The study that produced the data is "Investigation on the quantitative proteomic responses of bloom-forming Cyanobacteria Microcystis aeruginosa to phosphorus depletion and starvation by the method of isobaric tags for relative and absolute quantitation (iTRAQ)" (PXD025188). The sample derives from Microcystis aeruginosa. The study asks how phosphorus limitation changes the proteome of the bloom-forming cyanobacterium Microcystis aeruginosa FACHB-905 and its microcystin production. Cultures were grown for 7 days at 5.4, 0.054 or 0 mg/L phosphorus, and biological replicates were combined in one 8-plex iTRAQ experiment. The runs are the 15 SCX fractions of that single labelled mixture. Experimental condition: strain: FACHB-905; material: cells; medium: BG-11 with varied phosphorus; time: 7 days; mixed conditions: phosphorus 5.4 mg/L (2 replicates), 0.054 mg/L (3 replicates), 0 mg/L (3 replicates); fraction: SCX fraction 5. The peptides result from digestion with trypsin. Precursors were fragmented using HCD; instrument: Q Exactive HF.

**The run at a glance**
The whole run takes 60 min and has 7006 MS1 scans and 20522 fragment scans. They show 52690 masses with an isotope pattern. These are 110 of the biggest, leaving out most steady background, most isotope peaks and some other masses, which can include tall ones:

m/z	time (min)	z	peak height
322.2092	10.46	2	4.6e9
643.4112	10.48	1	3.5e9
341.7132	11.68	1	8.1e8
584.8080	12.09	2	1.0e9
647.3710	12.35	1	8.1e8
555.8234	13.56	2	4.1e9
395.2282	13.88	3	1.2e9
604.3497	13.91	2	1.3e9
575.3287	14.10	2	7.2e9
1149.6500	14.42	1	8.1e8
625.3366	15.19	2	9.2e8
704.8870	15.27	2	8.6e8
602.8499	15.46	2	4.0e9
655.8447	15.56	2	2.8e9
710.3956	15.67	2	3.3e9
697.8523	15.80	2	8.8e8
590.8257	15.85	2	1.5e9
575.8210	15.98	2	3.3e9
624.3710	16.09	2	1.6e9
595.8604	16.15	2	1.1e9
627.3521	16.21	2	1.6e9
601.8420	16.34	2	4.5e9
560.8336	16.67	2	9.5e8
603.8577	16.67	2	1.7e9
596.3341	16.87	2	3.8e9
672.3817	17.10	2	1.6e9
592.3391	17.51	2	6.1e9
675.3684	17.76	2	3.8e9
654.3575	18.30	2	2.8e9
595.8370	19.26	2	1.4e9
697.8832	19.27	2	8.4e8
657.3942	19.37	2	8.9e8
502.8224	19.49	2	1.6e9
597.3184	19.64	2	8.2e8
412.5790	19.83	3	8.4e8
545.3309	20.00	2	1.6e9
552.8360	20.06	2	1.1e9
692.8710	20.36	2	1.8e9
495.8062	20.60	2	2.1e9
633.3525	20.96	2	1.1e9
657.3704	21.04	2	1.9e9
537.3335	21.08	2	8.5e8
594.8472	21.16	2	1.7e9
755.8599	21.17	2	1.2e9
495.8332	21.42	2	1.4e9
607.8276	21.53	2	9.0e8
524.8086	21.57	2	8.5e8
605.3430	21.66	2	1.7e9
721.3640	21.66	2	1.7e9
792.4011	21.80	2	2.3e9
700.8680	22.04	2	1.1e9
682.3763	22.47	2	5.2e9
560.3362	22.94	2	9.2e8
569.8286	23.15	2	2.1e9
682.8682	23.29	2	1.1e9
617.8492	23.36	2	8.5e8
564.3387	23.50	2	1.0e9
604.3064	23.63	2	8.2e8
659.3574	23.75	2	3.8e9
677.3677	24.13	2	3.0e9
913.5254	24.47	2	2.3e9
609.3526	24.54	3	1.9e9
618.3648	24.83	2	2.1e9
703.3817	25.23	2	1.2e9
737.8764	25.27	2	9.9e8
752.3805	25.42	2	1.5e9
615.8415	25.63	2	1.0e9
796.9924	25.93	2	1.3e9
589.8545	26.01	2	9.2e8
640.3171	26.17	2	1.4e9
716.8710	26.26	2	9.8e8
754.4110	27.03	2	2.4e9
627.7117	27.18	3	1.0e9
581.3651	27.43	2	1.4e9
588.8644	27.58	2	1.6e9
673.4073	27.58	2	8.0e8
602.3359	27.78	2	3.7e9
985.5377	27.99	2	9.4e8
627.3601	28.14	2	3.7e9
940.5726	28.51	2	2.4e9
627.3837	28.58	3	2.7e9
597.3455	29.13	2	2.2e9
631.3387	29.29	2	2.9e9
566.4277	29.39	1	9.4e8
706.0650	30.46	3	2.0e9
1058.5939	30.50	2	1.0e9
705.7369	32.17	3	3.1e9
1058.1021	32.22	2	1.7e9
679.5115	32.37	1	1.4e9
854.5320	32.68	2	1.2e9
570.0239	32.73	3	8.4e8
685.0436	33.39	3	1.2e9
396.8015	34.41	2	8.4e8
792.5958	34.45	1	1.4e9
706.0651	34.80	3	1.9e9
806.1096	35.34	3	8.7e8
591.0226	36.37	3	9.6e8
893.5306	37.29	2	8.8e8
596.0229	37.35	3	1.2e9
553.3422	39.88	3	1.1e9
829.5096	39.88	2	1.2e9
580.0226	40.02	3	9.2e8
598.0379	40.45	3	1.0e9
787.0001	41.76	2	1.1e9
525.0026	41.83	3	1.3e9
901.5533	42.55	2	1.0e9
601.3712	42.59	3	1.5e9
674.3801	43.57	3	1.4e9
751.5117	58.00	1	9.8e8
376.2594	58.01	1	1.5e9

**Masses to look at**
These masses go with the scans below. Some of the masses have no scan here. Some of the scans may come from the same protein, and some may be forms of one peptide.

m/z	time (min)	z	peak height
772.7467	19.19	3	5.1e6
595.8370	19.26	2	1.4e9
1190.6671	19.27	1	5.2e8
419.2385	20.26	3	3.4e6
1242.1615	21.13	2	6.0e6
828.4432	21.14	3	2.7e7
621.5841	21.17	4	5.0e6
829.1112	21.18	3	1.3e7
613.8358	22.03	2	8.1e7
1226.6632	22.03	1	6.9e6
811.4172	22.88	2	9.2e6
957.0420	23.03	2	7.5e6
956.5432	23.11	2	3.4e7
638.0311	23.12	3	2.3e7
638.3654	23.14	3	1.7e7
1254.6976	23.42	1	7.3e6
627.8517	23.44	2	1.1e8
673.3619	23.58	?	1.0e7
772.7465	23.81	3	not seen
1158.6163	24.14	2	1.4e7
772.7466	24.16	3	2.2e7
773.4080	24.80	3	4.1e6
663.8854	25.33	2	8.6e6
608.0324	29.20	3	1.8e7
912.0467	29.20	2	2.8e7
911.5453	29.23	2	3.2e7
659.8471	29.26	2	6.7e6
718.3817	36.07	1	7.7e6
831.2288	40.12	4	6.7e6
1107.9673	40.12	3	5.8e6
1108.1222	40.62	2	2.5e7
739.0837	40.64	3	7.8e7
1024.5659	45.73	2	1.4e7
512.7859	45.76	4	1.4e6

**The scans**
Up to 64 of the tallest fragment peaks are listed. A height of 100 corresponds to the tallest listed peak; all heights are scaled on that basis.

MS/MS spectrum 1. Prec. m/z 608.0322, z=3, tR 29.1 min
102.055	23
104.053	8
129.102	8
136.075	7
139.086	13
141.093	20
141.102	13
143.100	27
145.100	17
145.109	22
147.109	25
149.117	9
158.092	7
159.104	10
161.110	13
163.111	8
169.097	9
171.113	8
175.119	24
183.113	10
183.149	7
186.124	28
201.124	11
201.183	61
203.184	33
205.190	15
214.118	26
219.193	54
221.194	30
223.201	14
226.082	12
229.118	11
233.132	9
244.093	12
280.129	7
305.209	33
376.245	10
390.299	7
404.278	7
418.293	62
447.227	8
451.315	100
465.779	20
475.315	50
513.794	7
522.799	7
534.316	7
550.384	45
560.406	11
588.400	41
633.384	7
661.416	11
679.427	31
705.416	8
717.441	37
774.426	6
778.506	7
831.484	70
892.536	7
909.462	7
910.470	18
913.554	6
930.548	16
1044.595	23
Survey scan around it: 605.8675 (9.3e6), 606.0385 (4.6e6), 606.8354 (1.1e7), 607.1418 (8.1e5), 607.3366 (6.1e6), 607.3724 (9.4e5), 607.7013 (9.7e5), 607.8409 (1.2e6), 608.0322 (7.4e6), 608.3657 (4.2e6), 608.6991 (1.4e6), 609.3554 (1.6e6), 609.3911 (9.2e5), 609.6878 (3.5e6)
Marked peaks:
ion	m/z
y1	451.315
b5	831.484
b1	418.293
b2	475.315
y2	550.384
b3	588.400
b4	717.441
tag ion	305.209
y3	679.427
int NV-CO	186.124
int NV	214.118
imm(E)	102.055
b7	1044.595
b6	930.548
int EN	244.093
int EN-H2O	226.082
y3-H2O	661.416
int VE-CO	201.124
int VE	229.118
a3	560.406
int GL	171.113
a1	390.299
y5	892.536
Matches:
- [+304.2054]-LGLENVNVEVK[+304.2054]: very strong
From: Glutathione reductase (MAE_46260, B0JUK0)

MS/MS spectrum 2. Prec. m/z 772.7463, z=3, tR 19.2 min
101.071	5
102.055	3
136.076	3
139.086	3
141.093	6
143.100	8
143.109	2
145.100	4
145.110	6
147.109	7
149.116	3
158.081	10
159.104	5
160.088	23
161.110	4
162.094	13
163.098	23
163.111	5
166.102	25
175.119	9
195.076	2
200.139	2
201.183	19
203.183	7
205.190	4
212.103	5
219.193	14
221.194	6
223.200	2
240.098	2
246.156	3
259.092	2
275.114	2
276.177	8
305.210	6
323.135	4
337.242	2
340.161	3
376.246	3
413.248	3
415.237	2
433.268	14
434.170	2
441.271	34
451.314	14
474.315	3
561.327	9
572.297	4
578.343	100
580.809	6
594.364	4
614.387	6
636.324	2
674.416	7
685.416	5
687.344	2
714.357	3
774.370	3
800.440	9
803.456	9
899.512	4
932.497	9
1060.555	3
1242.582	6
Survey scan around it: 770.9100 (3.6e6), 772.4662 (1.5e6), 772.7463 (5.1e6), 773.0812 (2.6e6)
Marked peaks:
ion	m/z
b1	433.268
y1	451.314
b4	803.456
b5	932.497
y4	800.440
b2	561.327
b3	674.416
tag ion	305.210
y2	614.387
imm(Q)	101.071
y3	685.416
y5	899.512
imm(E)	102.055
b6	1060.555
imm(Y)	136.076
Matches:
- [+304.2054]-QQLEEQTQQVDAYK[+304.2054]: very strong
From: Protein GrpE (grpE, B0JN66)

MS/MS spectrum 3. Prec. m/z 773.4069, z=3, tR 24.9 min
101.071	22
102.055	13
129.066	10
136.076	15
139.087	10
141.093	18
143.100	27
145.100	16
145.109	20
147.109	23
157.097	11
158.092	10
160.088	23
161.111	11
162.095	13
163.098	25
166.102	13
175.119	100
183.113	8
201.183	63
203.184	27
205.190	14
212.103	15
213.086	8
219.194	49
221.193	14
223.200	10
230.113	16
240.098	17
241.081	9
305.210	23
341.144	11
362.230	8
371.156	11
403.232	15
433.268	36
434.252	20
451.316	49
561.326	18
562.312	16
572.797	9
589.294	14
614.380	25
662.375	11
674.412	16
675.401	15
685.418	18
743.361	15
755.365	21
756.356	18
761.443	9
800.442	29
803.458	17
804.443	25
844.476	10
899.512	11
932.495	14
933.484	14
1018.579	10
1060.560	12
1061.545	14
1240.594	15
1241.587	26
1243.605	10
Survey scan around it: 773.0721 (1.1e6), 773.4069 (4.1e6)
Marked peaks:
ion	m/z
y1	451.316
b1	433.268
y4	800.442
y2	614.380
tag ion	305.210
imm(Q)	101.071
b2	561.326
y3	685.418
b4	803.458
b3	674.412
imm(Y)	136.076
b5	932.495
imm(E)	102.055
b6	1060.560
y5	899.512
Matches:
- [+304.2054]-QQLEEQTQQ[+0.9840]VDAYK[+304.2054] as its M+1 isotope: weak
- [+304.2054]-QQ[+0.9840]LEEQTQQVDAYK[+304.2054] as its M+1 isotope: very weak
From: Protein GrpE (grpE, B0JN66)

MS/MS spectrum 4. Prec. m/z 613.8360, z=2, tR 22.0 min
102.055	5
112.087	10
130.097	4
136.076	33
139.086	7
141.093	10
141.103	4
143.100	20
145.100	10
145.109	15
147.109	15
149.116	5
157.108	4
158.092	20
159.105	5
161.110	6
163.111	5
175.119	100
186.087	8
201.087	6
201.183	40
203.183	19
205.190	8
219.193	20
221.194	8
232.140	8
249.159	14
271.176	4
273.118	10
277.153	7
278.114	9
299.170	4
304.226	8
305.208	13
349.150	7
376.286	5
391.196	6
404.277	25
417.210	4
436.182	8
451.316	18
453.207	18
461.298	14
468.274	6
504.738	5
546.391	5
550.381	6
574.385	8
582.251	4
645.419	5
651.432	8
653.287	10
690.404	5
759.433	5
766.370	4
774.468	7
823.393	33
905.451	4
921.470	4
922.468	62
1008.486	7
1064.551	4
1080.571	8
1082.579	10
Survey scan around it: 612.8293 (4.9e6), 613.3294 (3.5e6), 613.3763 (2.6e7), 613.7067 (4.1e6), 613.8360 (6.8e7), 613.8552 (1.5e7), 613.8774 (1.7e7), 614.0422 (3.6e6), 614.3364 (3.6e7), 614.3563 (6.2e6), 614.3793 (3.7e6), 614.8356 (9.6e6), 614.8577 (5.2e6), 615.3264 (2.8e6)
Marked peaks:
ion	m/z
y1	175.119
imm(Y)	136.076
y7	823.393
b1	404.277
y1-NH3	158.092
y3	453.207
b2	461.298
y2-NH3	273.118
imm(R-NH3)	112.087
y5	653.287
y3-NH3	436.182
b3	574.385
b5	774.468
a3	546.391
a1	376.286
b4	645.419
imm(E)	102.055
y1-H2O	157.108
y6	766.370
y4	582.251
Matches:
- [+304.2054]-VGLAEYDR: very strong
From: Glutathione reductase (MAE_46260, B0JUK0)

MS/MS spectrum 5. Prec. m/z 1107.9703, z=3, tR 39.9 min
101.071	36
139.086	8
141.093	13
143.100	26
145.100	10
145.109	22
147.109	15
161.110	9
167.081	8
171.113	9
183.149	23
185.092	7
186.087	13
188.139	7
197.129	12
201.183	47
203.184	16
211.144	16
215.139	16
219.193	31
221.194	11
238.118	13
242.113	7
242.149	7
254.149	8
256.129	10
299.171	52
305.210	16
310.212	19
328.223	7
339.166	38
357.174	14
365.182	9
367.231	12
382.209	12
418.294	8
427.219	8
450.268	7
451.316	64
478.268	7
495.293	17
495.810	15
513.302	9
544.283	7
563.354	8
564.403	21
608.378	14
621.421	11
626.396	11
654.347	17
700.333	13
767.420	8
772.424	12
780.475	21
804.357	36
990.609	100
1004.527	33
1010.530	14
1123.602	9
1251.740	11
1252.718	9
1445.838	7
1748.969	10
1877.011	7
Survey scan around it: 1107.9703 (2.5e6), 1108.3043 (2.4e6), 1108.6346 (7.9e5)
Marked peaks:
ion	m/z
y6	990.609
y1	451.316
b3	299.171
imm(Q)	101.071
y4	780.475
y2	564.403
int VPL	310.212
b5-H2O	495.293
tag ion	305.210
y6^2	495.810
b6-H2O	608.378
int QID	357.174
int PSA-H2O	238.118
b11	1251.740
int PSA	256.129
b16	1748.969
b5	513.302
b2	171.113
int PLSE	427.219
y11	1445.838
int LTL	328.223
Matches:
- LGQLTLIQIDRPLTADQPSATVPLSELK[+304.2054]: strong
From: Collagen-like protein (MAE_28060, B0JJI6)

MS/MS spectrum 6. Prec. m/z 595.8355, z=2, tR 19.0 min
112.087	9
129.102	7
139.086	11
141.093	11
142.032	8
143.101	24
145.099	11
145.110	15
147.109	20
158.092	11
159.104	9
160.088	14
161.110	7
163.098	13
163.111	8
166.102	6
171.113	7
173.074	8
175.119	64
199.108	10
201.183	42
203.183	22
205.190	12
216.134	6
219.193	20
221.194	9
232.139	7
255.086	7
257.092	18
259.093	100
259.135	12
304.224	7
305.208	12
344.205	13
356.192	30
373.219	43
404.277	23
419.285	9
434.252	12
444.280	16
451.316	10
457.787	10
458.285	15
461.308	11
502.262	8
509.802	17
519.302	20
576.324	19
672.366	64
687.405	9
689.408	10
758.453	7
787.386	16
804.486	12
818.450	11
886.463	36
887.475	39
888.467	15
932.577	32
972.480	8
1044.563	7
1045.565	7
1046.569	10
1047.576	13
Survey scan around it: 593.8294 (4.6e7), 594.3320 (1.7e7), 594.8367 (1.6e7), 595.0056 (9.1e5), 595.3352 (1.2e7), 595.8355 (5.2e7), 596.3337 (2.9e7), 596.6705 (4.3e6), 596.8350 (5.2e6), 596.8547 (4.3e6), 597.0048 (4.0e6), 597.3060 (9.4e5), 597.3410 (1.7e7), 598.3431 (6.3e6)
Marked peaks:
ion	m/z
y6	672.366
y1	175.119
y3	373.219
y3-NH3	356.192
b1	404.277
b2	519.302
b3	576.324
y7	787.386
y2-NH3	259.135
tag ion	305.208
b5	818.450
y1-NH3	158.092
b4	689.408
imm(R-NH3)	112.087
y4	502.262
Matches:
- [+304.2054]-VN[+0.9840]GIEPTR: very strong
From: Phosphate-binding protein (sphX, B0JWI1)

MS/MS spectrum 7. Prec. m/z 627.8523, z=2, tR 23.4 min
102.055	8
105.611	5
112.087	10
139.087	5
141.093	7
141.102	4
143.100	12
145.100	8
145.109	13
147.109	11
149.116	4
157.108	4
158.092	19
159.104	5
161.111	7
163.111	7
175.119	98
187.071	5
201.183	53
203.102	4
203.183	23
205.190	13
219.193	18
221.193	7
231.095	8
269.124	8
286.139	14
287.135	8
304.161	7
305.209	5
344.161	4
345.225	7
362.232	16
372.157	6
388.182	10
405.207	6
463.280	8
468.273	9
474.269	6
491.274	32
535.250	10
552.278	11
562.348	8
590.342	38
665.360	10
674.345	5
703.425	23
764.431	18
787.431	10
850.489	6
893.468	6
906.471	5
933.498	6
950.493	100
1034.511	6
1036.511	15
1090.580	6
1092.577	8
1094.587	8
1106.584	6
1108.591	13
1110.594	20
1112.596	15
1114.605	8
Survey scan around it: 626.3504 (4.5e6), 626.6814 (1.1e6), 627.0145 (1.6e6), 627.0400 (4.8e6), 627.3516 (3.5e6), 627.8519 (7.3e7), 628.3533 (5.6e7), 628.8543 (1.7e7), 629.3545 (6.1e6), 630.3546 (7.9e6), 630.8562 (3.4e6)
Marked peaks:
ion	m/z
y1	175.119
b3	590.342
b2	491.274
b4	703.425
y1-NH3	158.092
y6	764.431
b1	362.232
y4	552.278
imm(R-NH3)	112.087
y3-NH3	388.182
y4-NH3	535.250
y5	665.360
a2	463.280
imm(E)	102.055
a3	562.348
y2-NH3	287.135
y2	304.161
b5	850.489
y7	893.468
y3	405.207
tag ion	305.209
y1-H2O	157.108
Matches:
- [+304.2054]-GEVIFTER: very strong
From: Uncharacterized protein (MAE_25210, B0JHJ1)

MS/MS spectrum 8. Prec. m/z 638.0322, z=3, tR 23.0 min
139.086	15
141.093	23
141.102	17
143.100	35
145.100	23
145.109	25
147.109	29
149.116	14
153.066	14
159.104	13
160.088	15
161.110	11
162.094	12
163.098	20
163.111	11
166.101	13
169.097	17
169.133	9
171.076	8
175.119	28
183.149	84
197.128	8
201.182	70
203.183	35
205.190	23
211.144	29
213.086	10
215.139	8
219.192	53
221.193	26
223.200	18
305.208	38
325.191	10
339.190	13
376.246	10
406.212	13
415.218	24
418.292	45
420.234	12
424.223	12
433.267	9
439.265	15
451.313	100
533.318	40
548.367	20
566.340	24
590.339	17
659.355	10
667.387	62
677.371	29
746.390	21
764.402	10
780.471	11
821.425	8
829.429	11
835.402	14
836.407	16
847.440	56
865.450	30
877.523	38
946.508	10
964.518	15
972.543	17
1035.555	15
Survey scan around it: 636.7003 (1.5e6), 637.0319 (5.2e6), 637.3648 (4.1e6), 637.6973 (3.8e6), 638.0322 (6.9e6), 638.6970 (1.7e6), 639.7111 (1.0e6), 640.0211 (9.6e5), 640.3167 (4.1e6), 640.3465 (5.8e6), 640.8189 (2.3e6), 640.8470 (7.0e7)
Marked peaks:
ion	m/z
y1	451.313
y3	667.387
b6-H2O	847.440
b1	418.292
b2	533.318
y5	877.523
tag ion	305.208
b6	865.450
b4	677.371
y2	566.340
b5-H2O	746.390
b3	590.339
y5^2	439.265
b7	964.518
b8	1035.555
y4	780.471
b5	764.402
y3-H2O^2	325.191
b7-H2O	946.508
b4-H2O	659.355
Matches:
- [+304.2054]-IDGSSTVAPITDK[+304.2054]: very strong
From: Phosphate-binding protein (sphX, B0JWI1)

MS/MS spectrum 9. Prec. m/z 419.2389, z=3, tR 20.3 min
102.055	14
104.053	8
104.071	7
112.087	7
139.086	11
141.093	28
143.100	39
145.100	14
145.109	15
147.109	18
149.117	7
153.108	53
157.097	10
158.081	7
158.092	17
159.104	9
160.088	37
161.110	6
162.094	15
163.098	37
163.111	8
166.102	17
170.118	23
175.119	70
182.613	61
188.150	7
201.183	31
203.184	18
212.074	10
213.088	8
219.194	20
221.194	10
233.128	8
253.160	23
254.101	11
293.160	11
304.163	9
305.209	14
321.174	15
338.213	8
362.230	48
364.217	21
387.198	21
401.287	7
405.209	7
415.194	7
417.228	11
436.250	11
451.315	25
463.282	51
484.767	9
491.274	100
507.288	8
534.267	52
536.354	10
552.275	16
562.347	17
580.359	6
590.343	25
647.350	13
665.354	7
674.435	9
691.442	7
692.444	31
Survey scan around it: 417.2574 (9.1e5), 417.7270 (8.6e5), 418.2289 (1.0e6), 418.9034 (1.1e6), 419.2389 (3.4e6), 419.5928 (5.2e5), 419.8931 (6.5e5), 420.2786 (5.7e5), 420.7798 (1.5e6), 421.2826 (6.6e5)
Marked peaks:
ion	m/z
b2	491.274
y1	175.119
y4-H2O	534.267
a2	463.282
b1	362.230
b3	590.343
y3-H2O	387.198
a3	562.347
y1-NH3	158.092
y4	552.275
tag ion	305.209
imm(E)	102.055
y5-H2O	647.350
y2	304.163
y3	405.209
imm(R-NH3)	112.087
y5	665.354
Matches:
- [+304.2054]-GEVIFTER as its M+1 isotope: very strong
From: Uncharacterized protein (MAE_25210, B0JHJ1)

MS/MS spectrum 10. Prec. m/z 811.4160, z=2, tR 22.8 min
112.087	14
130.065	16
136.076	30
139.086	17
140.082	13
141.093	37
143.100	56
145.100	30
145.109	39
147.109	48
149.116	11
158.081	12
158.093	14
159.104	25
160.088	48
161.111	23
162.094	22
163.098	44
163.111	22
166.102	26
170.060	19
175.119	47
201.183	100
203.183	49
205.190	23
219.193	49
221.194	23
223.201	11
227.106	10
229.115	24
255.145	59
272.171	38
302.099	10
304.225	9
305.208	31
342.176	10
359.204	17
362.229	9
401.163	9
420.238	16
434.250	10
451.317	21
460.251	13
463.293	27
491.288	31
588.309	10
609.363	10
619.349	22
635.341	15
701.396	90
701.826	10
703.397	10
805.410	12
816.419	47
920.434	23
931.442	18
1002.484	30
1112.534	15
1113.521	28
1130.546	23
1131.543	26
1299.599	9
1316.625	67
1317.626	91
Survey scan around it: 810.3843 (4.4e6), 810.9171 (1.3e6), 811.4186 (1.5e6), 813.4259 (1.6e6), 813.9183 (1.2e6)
Marked peaks:
ion	m/z
y6	701.396
y2-NH3	255.145
y1	175.119
y7	816.419
y2	272.171
b1	491.288
y9	1002.484
y10-NH3	1113.521
a1	463.293
y10 13C	1131.543
y10	1130.546
b5	920.434
b2	619.349
y8	931.442
y3	359.204
y10-H2O	1112.534
imm(R-NH3)	112.087
y1-NH3	158.093
y4	460.251
b4	805.410
y5	588.309
int ADD	302.099
y3-NH3	342.176
Matches:
- [+304.2054]-WQADDLQTSPR as its M+1 isotope: very strong
From: Collagen-like protein (MAE_28060, B0JJI6)

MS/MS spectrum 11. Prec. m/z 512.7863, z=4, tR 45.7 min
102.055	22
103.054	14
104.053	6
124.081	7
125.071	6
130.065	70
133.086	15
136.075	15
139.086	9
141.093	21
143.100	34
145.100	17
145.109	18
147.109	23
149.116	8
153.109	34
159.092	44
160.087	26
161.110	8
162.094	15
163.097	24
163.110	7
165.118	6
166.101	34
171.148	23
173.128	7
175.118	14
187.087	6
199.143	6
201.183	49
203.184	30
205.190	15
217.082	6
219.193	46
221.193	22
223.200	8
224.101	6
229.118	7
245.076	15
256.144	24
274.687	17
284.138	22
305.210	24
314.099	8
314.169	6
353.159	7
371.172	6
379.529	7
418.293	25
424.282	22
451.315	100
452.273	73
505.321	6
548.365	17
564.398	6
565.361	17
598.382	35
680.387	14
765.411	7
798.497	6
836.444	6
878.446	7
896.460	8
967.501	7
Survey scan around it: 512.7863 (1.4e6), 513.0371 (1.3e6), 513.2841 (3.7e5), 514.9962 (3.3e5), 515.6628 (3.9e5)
Marked peaks:
ion	m/z
y1	451.315
b1	452.273
imm(W)	159.092
y2	598.382
tag ion	305.210
imm(E)	102.055
a1	424.282
b2	565.361
b3	680.387
b5	896.460
b6	967.501
b5-H2O	878.446
int PWS-H2O	353.159
int PWS	371.172
y4	798.497
Matches:
- [+304.2054]-FIDESAPWSLFK[+304.2054]: very strong
From: Methionine--tRNA ligase (metS, B0JSE9)

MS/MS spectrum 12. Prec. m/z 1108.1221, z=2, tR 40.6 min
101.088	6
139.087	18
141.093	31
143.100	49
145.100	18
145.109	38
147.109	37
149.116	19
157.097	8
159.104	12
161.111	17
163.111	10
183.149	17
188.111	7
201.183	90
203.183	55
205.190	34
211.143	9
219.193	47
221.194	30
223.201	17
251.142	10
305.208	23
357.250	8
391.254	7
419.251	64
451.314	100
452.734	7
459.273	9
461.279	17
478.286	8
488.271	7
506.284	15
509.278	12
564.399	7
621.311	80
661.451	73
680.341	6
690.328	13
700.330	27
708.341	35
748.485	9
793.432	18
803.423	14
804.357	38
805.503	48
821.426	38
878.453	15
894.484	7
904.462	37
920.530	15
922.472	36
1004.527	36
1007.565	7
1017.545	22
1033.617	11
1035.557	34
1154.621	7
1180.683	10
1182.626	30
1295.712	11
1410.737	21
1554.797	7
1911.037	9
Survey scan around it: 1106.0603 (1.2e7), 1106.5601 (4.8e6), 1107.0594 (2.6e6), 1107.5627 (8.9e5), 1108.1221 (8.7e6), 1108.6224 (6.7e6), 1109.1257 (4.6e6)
Marked peaks:
ion	m/z
y1	451.314
b3	621.311
y3	661.451
b1	419.251
y5	805.503
b5	821.426
b6-H2O	904.462
b6	922.472
b4	708.341
b7	1035.557
b8	1182.626
tag ion	305.208
b7-H2O	1017.545
b10	1410.737
a5	793.432
int PL-CO	183.149
b2	506.284
y6	920.530
b5-H2O	803.423
b4-H2O	690.328
b9	1295.712
y7	1033.617
y8	1180.683
int PL	211.143
y4	748.485
a2	478.286
a1	391.254
y2	564.399
a7	1007.565
b12	1554.797
b2-H2O	488.271
a6	894.484
Matches:
- [+304.2054]-NSDSLTLFLDGSPLK[+304.2054]: very strong
From: Collagen-like protein (MAE_28060, B0JJI6)

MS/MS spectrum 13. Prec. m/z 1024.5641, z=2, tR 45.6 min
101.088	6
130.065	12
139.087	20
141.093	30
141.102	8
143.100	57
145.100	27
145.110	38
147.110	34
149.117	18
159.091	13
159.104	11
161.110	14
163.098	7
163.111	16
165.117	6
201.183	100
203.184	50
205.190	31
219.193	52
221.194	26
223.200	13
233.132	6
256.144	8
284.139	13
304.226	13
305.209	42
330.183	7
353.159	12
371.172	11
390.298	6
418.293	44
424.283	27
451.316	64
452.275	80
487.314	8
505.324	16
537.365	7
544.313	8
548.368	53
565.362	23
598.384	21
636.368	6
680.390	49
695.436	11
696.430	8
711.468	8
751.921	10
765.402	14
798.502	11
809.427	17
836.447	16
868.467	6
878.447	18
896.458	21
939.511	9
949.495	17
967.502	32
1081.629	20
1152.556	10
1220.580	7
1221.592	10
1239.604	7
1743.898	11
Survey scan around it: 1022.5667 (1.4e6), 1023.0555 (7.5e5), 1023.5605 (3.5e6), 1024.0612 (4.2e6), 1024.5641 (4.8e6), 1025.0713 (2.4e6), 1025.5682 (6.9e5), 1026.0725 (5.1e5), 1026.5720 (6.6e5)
Same neutral mass as scan 11, at another charge and at about the same time. Recurring here: scan 11's b1, b2, b3, b5, b6, y1, y2 and y4.
Marked peaks:
ion	m/z
b1	452.275
y1	451.316
b3	680.390
tag ion	305.209
b6	967.502
a1	424.283
b2	565.362
b5	896.458
y2	598.384
y6	1081.629
b5-H2O	878.447
b4	809.427
b6-H2O	949.495
imm(W)	159.091
int PWS-H2O	353.159
y4	798.502
int PWS	371.172
a6	939.511
y3	711.468
a2	537.365
a5	868.467
Matches:
- [+304.2054]-FIDESAPWSLFK[+304.2054]: very strong
From: Methionine--tRNA ligase (metS, B0JSE9)

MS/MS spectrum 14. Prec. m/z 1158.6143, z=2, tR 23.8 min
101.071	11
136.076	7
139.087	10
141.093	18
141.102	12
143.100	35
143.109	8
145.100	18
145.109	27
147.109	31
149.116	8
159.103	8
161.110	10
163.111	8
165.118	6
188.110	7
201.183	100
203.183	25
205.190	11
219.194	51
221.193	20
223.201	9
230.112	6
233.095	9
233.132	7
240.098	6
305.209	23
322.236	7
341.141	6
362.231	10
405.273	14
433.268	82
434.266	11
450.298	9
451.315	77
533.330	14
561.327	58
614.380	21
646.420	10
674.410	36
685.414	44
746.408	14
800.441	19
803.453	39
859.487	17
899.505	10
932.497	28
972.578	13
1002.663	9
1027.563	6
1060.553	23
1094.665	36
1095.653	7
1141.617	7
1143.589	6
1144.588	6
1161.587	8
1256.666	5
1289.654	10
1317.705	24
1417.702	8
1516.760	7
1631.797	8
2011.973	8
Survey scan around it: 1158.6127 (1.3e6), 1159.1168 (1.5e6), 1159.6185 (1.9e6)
Same neutral mass as scan 2, at another charge, but 5 min later. The peaks in common include scan 2's b4, b5, b6, y1, y2, y3, y4 and y5.
Marked peaks:
ion	m/z
b1	433.268
y1	451.315
b2	561.327
y3	685.414
b4	803.453
b3	674.410
b5	932.497
b6	1060.553
tag ion	305.209
y2	614.380
y4	800.441
a2	533.330
a1	405.273
imm(Q)	101.071
y5	899.505
b8	1289.654
a3	646.420
b9	1417.702
b11	1631.797
b7	1161.587
imm(Y)	136.076
int QT	230.112
y6	1027.563
b7-H2O 13C	1144.588
b7-H2O	1143.589
y8	1256.666
Matches:
- [+304.2054]-QQLEEQTQQVDAYK[+304.2054]: very strong
From: Protein GrpE (grpE, B0JN66)

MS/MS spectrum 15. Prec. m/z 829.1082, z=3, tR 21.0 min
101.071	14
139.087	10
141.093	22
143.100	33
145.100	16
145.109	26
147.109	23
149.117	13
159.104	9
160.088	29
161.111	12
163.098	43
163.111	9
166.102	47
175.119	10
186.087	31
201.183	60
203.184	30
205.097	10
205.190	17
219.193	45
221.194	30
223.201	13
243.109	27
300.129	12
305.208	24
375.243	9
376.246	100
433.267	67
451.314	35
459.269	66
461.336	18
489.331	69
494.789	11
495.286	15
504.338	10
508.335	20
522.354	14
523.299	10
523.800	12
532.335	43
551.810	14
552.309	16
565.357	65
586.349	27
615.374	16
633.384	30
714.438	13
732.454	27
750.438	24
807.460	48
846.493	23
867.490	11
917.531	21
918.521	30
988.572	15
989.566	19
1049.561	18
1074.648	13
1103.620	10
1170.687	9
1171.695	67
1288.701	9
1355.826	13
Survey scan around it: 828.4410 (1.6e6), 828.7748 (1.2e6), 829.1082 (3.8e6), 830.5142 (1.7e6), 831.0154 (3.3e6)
Marked peaks:
ion	m/z
b1	433.267
y3	565.357
y6	807.460
b2	532.335
y1	451.314
int AGG	186.087
b3	633.384
int GGQ	243.109
b4	732.454
y5	750.438
tag ion	305.208
b5	846.493
b6	917.531
y2	508.335
y9	1049.561
b3-H2O	615.374
b7	988.572
imm(Q)	101.071
b4-H2O	714.438
int GGQG	300.129
a2	504.338
Matches:
- [+304.2054]-QVTVNAAGGAGGFGGQGGQGGK[+304.2054] as its M+2 isotope: very strong
From: Collagen-like protein (MAE_28060, B0JJI6)

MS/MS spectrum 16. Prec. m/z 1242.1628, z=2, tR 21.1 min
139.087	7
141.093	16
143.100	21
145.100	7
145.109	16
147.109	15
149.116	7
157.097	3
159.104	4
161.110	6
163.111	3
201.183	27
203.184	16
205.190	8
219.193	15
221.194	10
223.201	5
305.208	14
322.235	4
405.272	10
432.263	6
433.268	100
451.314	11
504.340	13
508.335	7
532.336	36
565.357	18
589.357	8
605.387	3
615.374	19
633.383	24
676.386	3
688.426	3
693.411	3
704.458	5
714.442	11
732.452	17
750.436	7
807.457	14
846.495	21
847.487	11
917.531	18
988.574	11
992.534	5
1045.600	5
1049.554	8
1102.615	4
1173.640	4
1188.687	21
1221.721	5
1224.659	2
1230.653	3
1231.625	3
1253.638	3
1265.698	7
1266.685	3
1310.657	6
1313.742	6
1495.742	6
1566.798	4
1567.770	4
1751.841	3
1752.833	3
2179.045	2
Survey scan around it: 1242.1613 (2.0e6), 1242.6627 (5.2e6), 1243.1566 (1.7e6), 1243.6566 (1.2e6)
Marked peaks:
ion	m/z
b1	433.268
b2	532.336
b3	633.383
b5	846.495
b3-H2O	615.374
b6	917.531
y3	565.357
b4	732.452
tag ion	305.208
y6	807.457
a2	504.340
b4-H2O	714.442
b7	988.574
y1	451.314
a1	405.272
y9	1049.554
y5	750.436
y2	508.335
y15	1495.742
y12	1310.657
a4	704.458
y8	992.534
b8	1045.600
b9	1102.615
y16	1566.798
b10	1173.640
a3	605.387
y18 13C	1752.833
b11	1230.653
y4	693.411
y4-NH3	676.386
y18	1751.841
y11	1253.638
Matches:
- [+304.2054]-QVTVNAAGGAGGFGGQGGQGGK[+304.2054]: very strong
From: Collagen-like protein (MAE_28060, B0JJI6)

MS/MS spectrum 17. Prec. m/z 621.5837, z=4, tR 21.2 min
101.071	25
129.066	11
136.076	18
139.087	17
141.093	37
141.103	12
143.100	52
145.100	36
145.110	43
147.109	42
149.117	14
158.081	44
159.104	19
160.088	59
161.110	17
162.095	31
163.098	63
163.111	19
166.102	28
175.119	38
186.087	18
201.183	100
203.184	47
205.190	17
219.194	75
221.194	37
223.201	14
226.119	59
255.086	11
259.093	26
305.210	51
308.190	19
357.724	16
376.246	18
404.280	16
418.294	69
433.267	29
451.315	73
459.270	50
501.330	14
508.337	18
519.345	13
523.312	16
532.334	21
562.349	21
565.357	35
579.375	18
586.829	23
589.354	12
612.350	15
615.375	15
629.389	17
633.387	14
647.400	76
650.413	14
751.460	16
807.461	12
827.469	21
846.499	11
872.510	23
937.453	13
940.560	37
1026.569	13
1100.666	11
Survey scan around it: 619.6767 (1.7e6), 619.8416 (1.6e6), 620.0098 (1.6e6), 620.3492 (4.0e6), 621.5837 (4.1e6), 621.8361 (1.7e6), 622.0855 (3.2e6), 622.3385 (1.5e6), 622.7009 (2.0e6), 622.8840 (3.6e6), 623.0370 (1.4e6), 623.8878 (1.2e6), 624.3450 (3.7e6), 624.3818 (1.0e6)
The same neutral mass as scan 16, at another charge and at about the same time. Shared peaks include that scan's b1, b2, b3, b5, y1, y2, y3 and y6.
Marked peaks:
ion	m/z
y1	451.315
tag ion	305.210
y3	565.357
b1	433.267
imm(Q)	101.071
b2	532.334
y2	508.337
b3-H2O	615.375
b3	633.387
y6	807.461
b5	846.499
Matches:
- [+304.2054]-QVTVNAAGGAGGFGGQGGQGGK[+304.2054]: strong
From: Collagen-like protein (MAE_28060, B0JJI6)

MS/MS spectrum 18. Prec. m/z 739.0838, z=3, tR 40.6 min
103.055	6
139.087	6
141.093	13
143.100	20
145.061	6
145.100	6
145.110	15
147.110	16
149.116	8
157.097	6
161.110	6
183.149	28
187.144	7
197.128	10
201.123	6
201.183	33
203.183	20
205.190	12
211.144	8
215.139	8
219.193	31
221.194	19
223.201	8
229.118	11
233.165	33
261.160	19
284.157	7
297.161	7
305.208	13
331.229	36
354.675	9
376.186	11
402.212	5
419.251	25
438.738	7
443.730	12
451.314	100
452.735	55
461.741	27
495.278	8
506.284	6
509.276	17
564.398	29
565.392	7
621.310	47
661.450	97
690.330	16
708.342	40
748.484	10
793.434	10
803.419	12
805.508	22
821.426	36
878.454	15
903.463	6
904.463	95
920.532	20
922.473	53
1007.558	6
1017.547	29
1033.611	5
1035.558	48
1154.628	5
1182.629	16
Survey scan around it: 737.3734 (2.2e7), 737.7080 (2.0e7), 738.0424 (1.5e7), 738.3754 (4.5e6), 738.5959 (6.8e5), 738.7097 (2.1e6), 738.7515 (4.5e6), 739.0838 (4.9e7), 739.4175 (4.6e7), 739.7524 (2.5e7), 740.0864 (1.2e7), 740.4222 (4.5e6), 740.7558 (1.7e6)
The same neutral mass as scan 12, at another charge and at about the same time. The peaks in common include scan 12's b8, y1, y2, y3, y4, y5, y6 and y7.
Marked peaks:
ion	m/z
y1	451.314
y3	661.450
b6-H2O	904.463
b6	922.473
b7	1035.558
b3	621.310
b4	708.342
b5	821.426
y3^2	331.229
int LF-CO	233.165
b7-H2O	1017.547
y2	564.398
int PL-CO	183.149
b1	419.251
y5	805.508
y6	920.532
int LF	261.160
b8	1182.629
b4-H2O	690.330
tag ion	305.208
b5-H2O	803.419
int LD	229.118
int FLD	376.186
y4	748.484
a5	793.434
int LT-H2O	197.128
int LT	215.139
int PL	211.144
int LT-CO	187.144
a7	1007.558
b2	506.284
int GS	145.061
int SL	201.123
a8	1154.628
y7	1033.611
Matches:
- [+304.2054]-NSDSLTLFLDGSPLK[+304.2054]: very strong
From: Collagen-like protein (MAE_28060, B0JJI6)

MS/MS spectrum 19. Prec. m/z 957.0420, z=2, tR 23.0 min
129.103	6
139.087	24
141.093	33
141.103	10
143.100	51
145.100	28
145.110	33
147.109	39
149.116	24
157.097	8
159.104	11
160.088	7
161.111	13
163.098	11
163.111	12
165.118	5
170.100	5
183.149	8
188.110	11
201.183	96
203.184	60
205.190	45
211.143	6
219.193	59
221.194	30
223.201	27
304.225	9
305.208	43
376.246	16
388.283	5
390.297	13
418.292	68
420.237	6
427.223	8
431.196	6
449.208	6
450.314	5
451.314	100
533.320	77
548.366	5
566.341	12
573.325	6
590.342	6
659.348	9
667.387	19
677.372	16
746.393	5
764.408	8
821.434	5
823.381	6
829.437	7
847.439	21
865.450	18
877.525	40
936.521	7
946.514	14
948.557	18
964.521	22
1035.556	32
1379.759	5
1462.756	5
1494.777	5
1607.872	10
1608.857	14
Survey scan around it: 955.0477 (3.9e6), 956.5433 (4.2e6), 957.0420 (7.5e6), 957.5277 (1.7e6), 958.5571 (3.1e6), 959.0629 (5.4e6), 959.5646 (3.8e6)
Marked peaks:
ion	m/z
y1	451.314
b2	533.320
b1	418.292
tag ion	305.208
y5	877.525
b8	1035.556
b7	964.521
b6-H2O	847.439
y3	667.387
b6	865.450
y6	948.557
b4	677.372
b7-H2O	946.514
a1	390.297
y2	566.341
b5	764.408
a7	936.521
b3	590.342
y11	1379.759
y12	1494.777
b5-H2O	746.393
Matches:
- [+304.2054]-IDGSSTVAPITDK[+304.2054] as its M+1 isotope: very strong
From: Phosphate-binding protein (sphX, B0JWI1)

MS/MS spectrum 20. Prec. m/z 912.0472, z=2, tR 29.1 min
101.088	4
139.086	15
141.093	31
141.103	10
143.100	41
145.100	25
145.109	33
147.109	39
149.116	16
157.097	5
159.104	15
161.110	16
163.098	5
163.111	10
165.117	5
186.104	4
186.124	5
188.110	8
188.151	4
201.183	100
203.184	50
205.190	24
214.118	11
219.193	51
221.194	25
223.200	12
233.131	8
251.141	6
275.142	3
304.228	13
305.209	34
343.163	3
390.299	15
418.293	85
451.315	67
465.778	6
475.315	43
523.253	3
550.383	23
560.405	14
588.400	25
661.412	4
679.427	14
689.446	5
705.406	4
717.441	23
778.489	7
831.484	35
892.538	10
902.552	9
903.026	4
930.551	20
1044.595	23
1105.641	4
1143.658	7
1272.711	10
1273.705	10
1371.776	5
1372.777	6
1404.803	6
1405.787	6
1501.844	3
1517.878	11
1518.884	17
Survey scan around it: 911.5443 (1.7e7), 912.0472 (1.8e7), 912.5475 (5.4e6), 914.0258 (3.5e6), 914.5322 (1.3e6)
Marked peaks:
ion	m/z
b1	418.293
y1	451.315
b2	475.315
b5	831.484
tag ion	305.209
b3	588.400
b7	1044.595
y2	550.383
b4	717.441
b6	930.551
a1	390.299
a3	560.405
y3	679.427
b9 13C	1273.705
y5	892.538
b9	1272.711
precursor-H2O^2	902.552
b8	1143.658
y4	778.489
b10 13C	1372.777
y10	1404.803
a4	689.446
b10	1371.776
precursor-NH3^2	903.026
y3-H2O	661.412
y7	1105.641
Matches:
- [+304.2054]-LGLENVNVEVK[+304.2054] as its M+1 isotope: very strong
From: Glutathione reductase (MAE_46260, B0JUK0)

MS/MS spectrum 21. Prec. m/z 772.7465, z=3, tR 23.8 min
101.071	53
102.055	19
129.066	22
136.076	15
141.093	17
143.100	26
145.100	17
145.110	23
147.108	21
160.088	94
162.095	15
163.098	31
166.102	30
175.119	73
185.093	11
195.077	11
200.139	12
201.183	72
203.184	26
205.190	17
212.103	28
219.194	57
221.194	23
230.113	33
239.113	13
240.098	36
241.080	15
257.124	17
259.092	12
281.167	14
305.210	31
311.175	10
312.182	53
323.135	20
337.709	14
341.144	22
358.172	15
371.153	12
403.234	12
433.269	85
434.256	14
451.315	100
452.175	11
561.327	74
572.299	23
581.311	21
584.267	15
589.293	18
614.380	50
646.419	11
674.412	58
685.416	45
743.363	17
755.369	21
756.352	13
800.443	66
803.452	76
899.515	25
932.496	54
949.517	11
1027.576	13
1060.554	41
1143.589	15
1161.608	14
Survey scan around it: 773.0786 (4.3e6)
The same precursor as scan 2, but 5 min later. Shared peaks include scan 2's b4, b5, b6, y1, y2, y3, y4 and y5.
Marked peaks:
ion	m/z
y1	451.315
b1	433.269
b4	803.452
b2	561.327
y4	800.443
b3	674.412
b5	932.496
imm(Q)	101.071
y2	614.380
y3	685.416
b6	1060.554
tag ion	305.210
y5	899.515
imm(E)	102.055
int QTQ	358.172
b7-H2O	1143.589
imm(Y)	136.076
b7	1161.608
y6	1027.576
a3	646.419
Matches:
- [+304.2054]-QQLEEQTQQVDAYK[+304.2054]: very strong
From: Protein GrpE (grpE, B0JN66)

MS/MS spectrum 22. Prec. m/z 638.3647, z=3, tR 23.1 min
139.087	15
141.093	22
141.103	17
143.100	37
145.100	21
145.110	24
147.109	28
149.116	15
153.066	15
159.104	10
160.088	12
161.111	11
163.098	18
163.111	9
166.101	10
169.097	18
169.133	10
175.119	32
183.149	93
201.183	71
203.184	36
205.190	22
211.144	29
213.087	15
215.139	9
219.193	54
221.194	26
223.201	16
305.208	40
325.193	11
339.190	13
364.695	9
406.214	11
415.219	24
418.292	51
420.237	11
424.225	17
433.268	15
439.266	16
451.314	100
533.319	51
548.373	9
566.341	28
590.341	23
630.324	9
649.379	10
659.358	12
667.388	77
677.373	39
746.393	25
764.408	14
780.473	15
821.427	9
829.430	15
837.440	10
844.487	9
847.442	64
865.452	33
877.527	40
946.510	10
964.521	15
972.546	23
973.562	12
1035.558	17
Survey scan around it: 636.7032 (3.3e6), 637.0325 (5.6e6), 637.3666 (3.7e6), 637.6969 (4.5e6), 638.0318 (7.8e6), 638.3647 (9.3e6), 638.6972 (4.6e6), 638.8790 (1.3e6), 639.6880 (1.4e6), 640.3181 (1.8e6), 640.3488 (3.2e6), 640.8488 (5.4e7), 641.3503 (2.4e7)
Marked peaks:
ion	m/z
y1	451.314
int PI-CO	183.149
y3	667.388
b6-H2O	847.442
b1	418.292
b2	533.319
y5	877.527
tag ion	305.208
b4	677.373
b6	865.452
int PI	211.144
y2	566.341
b5-H2O	746.393
b3	590.341
int AP	169.097
int AP-CO	141.103
b8	1035.558
y5^2	439.266
b7	964.521
y4	780.473
b5	764.408
b4-H2O	659.358
y3-H2O^2	325.193
y3-H2O	649.379
b7-H2O	946.510
int IT	215.139
Matches:
- [+304.2054]-IDGSSTVAPITDK[+304.2054] as its M+1 isotope: very strong
From: Phosphate-binding protein (sphX, B0JWI1)

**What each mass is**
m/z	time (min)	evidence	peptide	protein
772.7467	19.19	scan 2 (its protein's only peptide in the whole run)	[+304.2054]-QQLEEQTQQVDAYK[+304.2054]	grpE (rests on one peptide)
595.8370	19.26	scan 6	[+304.2054]-VN[+0.9840]GIEPTR	sphX
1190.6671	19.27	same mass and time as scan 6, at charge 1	[+304.2054]-VN[+0.9840]GIEPTR	sphX
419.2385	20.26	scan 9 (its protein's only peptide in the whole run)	[+304.2054]-GEVIFTER as its M+1 isotope	Uncharacterized protein (B0JHJ1) (rests on one peptide)
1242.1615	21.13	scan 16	[+304.2054]-QVTVNAAGGAGGFGGQGGQGGK[+304.2054]	Collagen-like protein (B0JJI6)
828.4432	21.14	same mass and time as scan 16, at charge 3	[+304.2054]-QVTVNAAGGAGGFGGQGGQGGK[+304.2054]	Collagen-like protein (B0JJI6)
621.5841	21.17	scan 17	[+304.2054]-QVTVNAAGGAGGFGGQGGQGGK[+304.2054]	Collagen-like protein (B0JJI6)
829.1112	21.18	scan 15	[+304.2054]-QVTVNAAGGAGGFGGQGGQGGK[+304.2054] as its M+2 isotope	Collagen-like protein (B0JJI6)
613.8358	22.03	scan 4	[+304.2054]-VGLAEYDR	Glutathione reductase (B0JUK0)
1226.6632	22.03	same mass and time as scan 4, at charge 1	[+304.2054]-VGLAEYDR	Glutathione reductase (B0JUK0)
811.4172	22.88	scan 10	[+304.2054]-WQADDLQTSPR as its M+1 isotope	Collagen-like protein (B0JJI6)
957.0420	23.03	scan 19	[+304.2054]-IDGSSTVAPITDK[+304.2054] as its M+1 isotope	sphX
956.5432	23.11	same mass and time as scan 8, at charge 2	[+304.2054]-IDGSSTVAPITDK[+304.2054]	sphX
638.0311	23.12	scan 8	[+304.2054]-IDGSSTVAPITDK[+304.2054]	sphX
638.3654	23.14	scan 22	[+304.2054]-IDGSSTVAPITDK[+304.2054] as its M+1 isotope	sphX
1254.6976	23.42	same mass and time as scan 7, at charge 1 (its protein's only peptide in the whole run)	[+304.2054]-GEVIFTER	Uncharacterized protein (B0JHJ1) (rests on one peptide)
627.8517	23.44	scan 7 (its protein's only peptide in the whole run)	[+304.2054]-GEVIFTER	Uncharacterized protein (B0JHJ1) (rests on one peptide)
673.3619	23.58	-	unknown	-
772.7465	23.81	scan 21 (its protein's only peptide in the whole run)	[+304.2054]-QQLEEQTQQVDAYK[+304.2054]	grpE (rests on one peptide)
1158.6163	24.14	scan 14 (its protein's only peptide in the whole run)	[+304.2054]-QQLEEQTQQVDAYK[+304.2054]	grpE (rests on one peptide)
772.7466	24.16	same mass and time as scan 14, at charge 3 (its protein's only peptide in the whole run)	[+304.2054]-QQLEEQTQQVDAYK[+304.2054]	grpE (rests on one peptide)
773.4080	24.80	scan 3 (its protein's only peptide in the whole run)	[+304.2054]-QQLEEQTQQ[+0.9840]VDAYK[+304.2054] as its M+1 isotope (uncertain)	grpE (rests on one peptide)
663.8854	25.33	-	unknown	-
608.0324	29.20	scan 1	[+304.2054]-LGLENVNVEVK[+304.2054]	Glutathione reductase (B0JUK0)
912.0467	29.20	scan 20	[+304.2054]-LGLENVNVEVK[+304.2054] as its M+1 isotope	Glutathione reductase (B0JUK0)
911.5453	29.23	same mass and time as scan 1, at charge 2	[+304.2054]-LGLENVNVEVK[+304.2054]	Glutathione reductase (B0JUK0)
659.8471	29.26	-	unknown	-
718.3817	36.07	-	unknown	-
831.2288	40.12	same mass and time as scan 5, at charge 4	LGQLTLIQIDRPLTADQPSATVPLSELK[+304.2054]	Collagen-like protein (B0JJI6)
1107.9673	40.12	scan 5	LGQLTLIQIDRPLTADQPSATVPLSELK[+304.2054]	Collagen-like protein (B0JJI6)
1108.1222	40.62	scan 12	[+304.2054]-NSDSLTLFLDGSPLK[+304.2054]	Collagen-like protein (B0JJI6)
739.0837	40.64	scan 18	[+304.2054]-NSDSLTLFLDGSPLK[+304.2054]	Collagen-like protein (B0JJI6)
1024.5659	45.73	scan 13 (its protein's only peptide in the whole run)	[+304.2054]-FIDESAPWSLFK[+304.2054]	metS (rests on one peptide)
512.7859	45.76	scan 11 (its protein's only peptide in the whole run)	[+304.2054]-FIDESAPWSLFK[+304.2054]	metS (rests on one peptide)

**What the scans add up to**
- Scans 1, 4 and 20: 2 peptides of Glutathione reductase (MAE_46260, B0JUK0). These scans cover residues 30-37 and 272-282 of its 450 residues.
- Scans 5, 10, 12, 15, 16, 17 and 18: 4 peptides of Collagen-like protein (MAE_28060, B0JJI6). These scans cover residues 59-73, 141-162, 214-241 and 387-397 of its 473 residues.
- Scans 6, 8, 19 and 22: 2 peptides of Phosphate-binding protein (sphX, B0JWI1). These scans cover residues 41-53 and 240-247 of its 344 residues.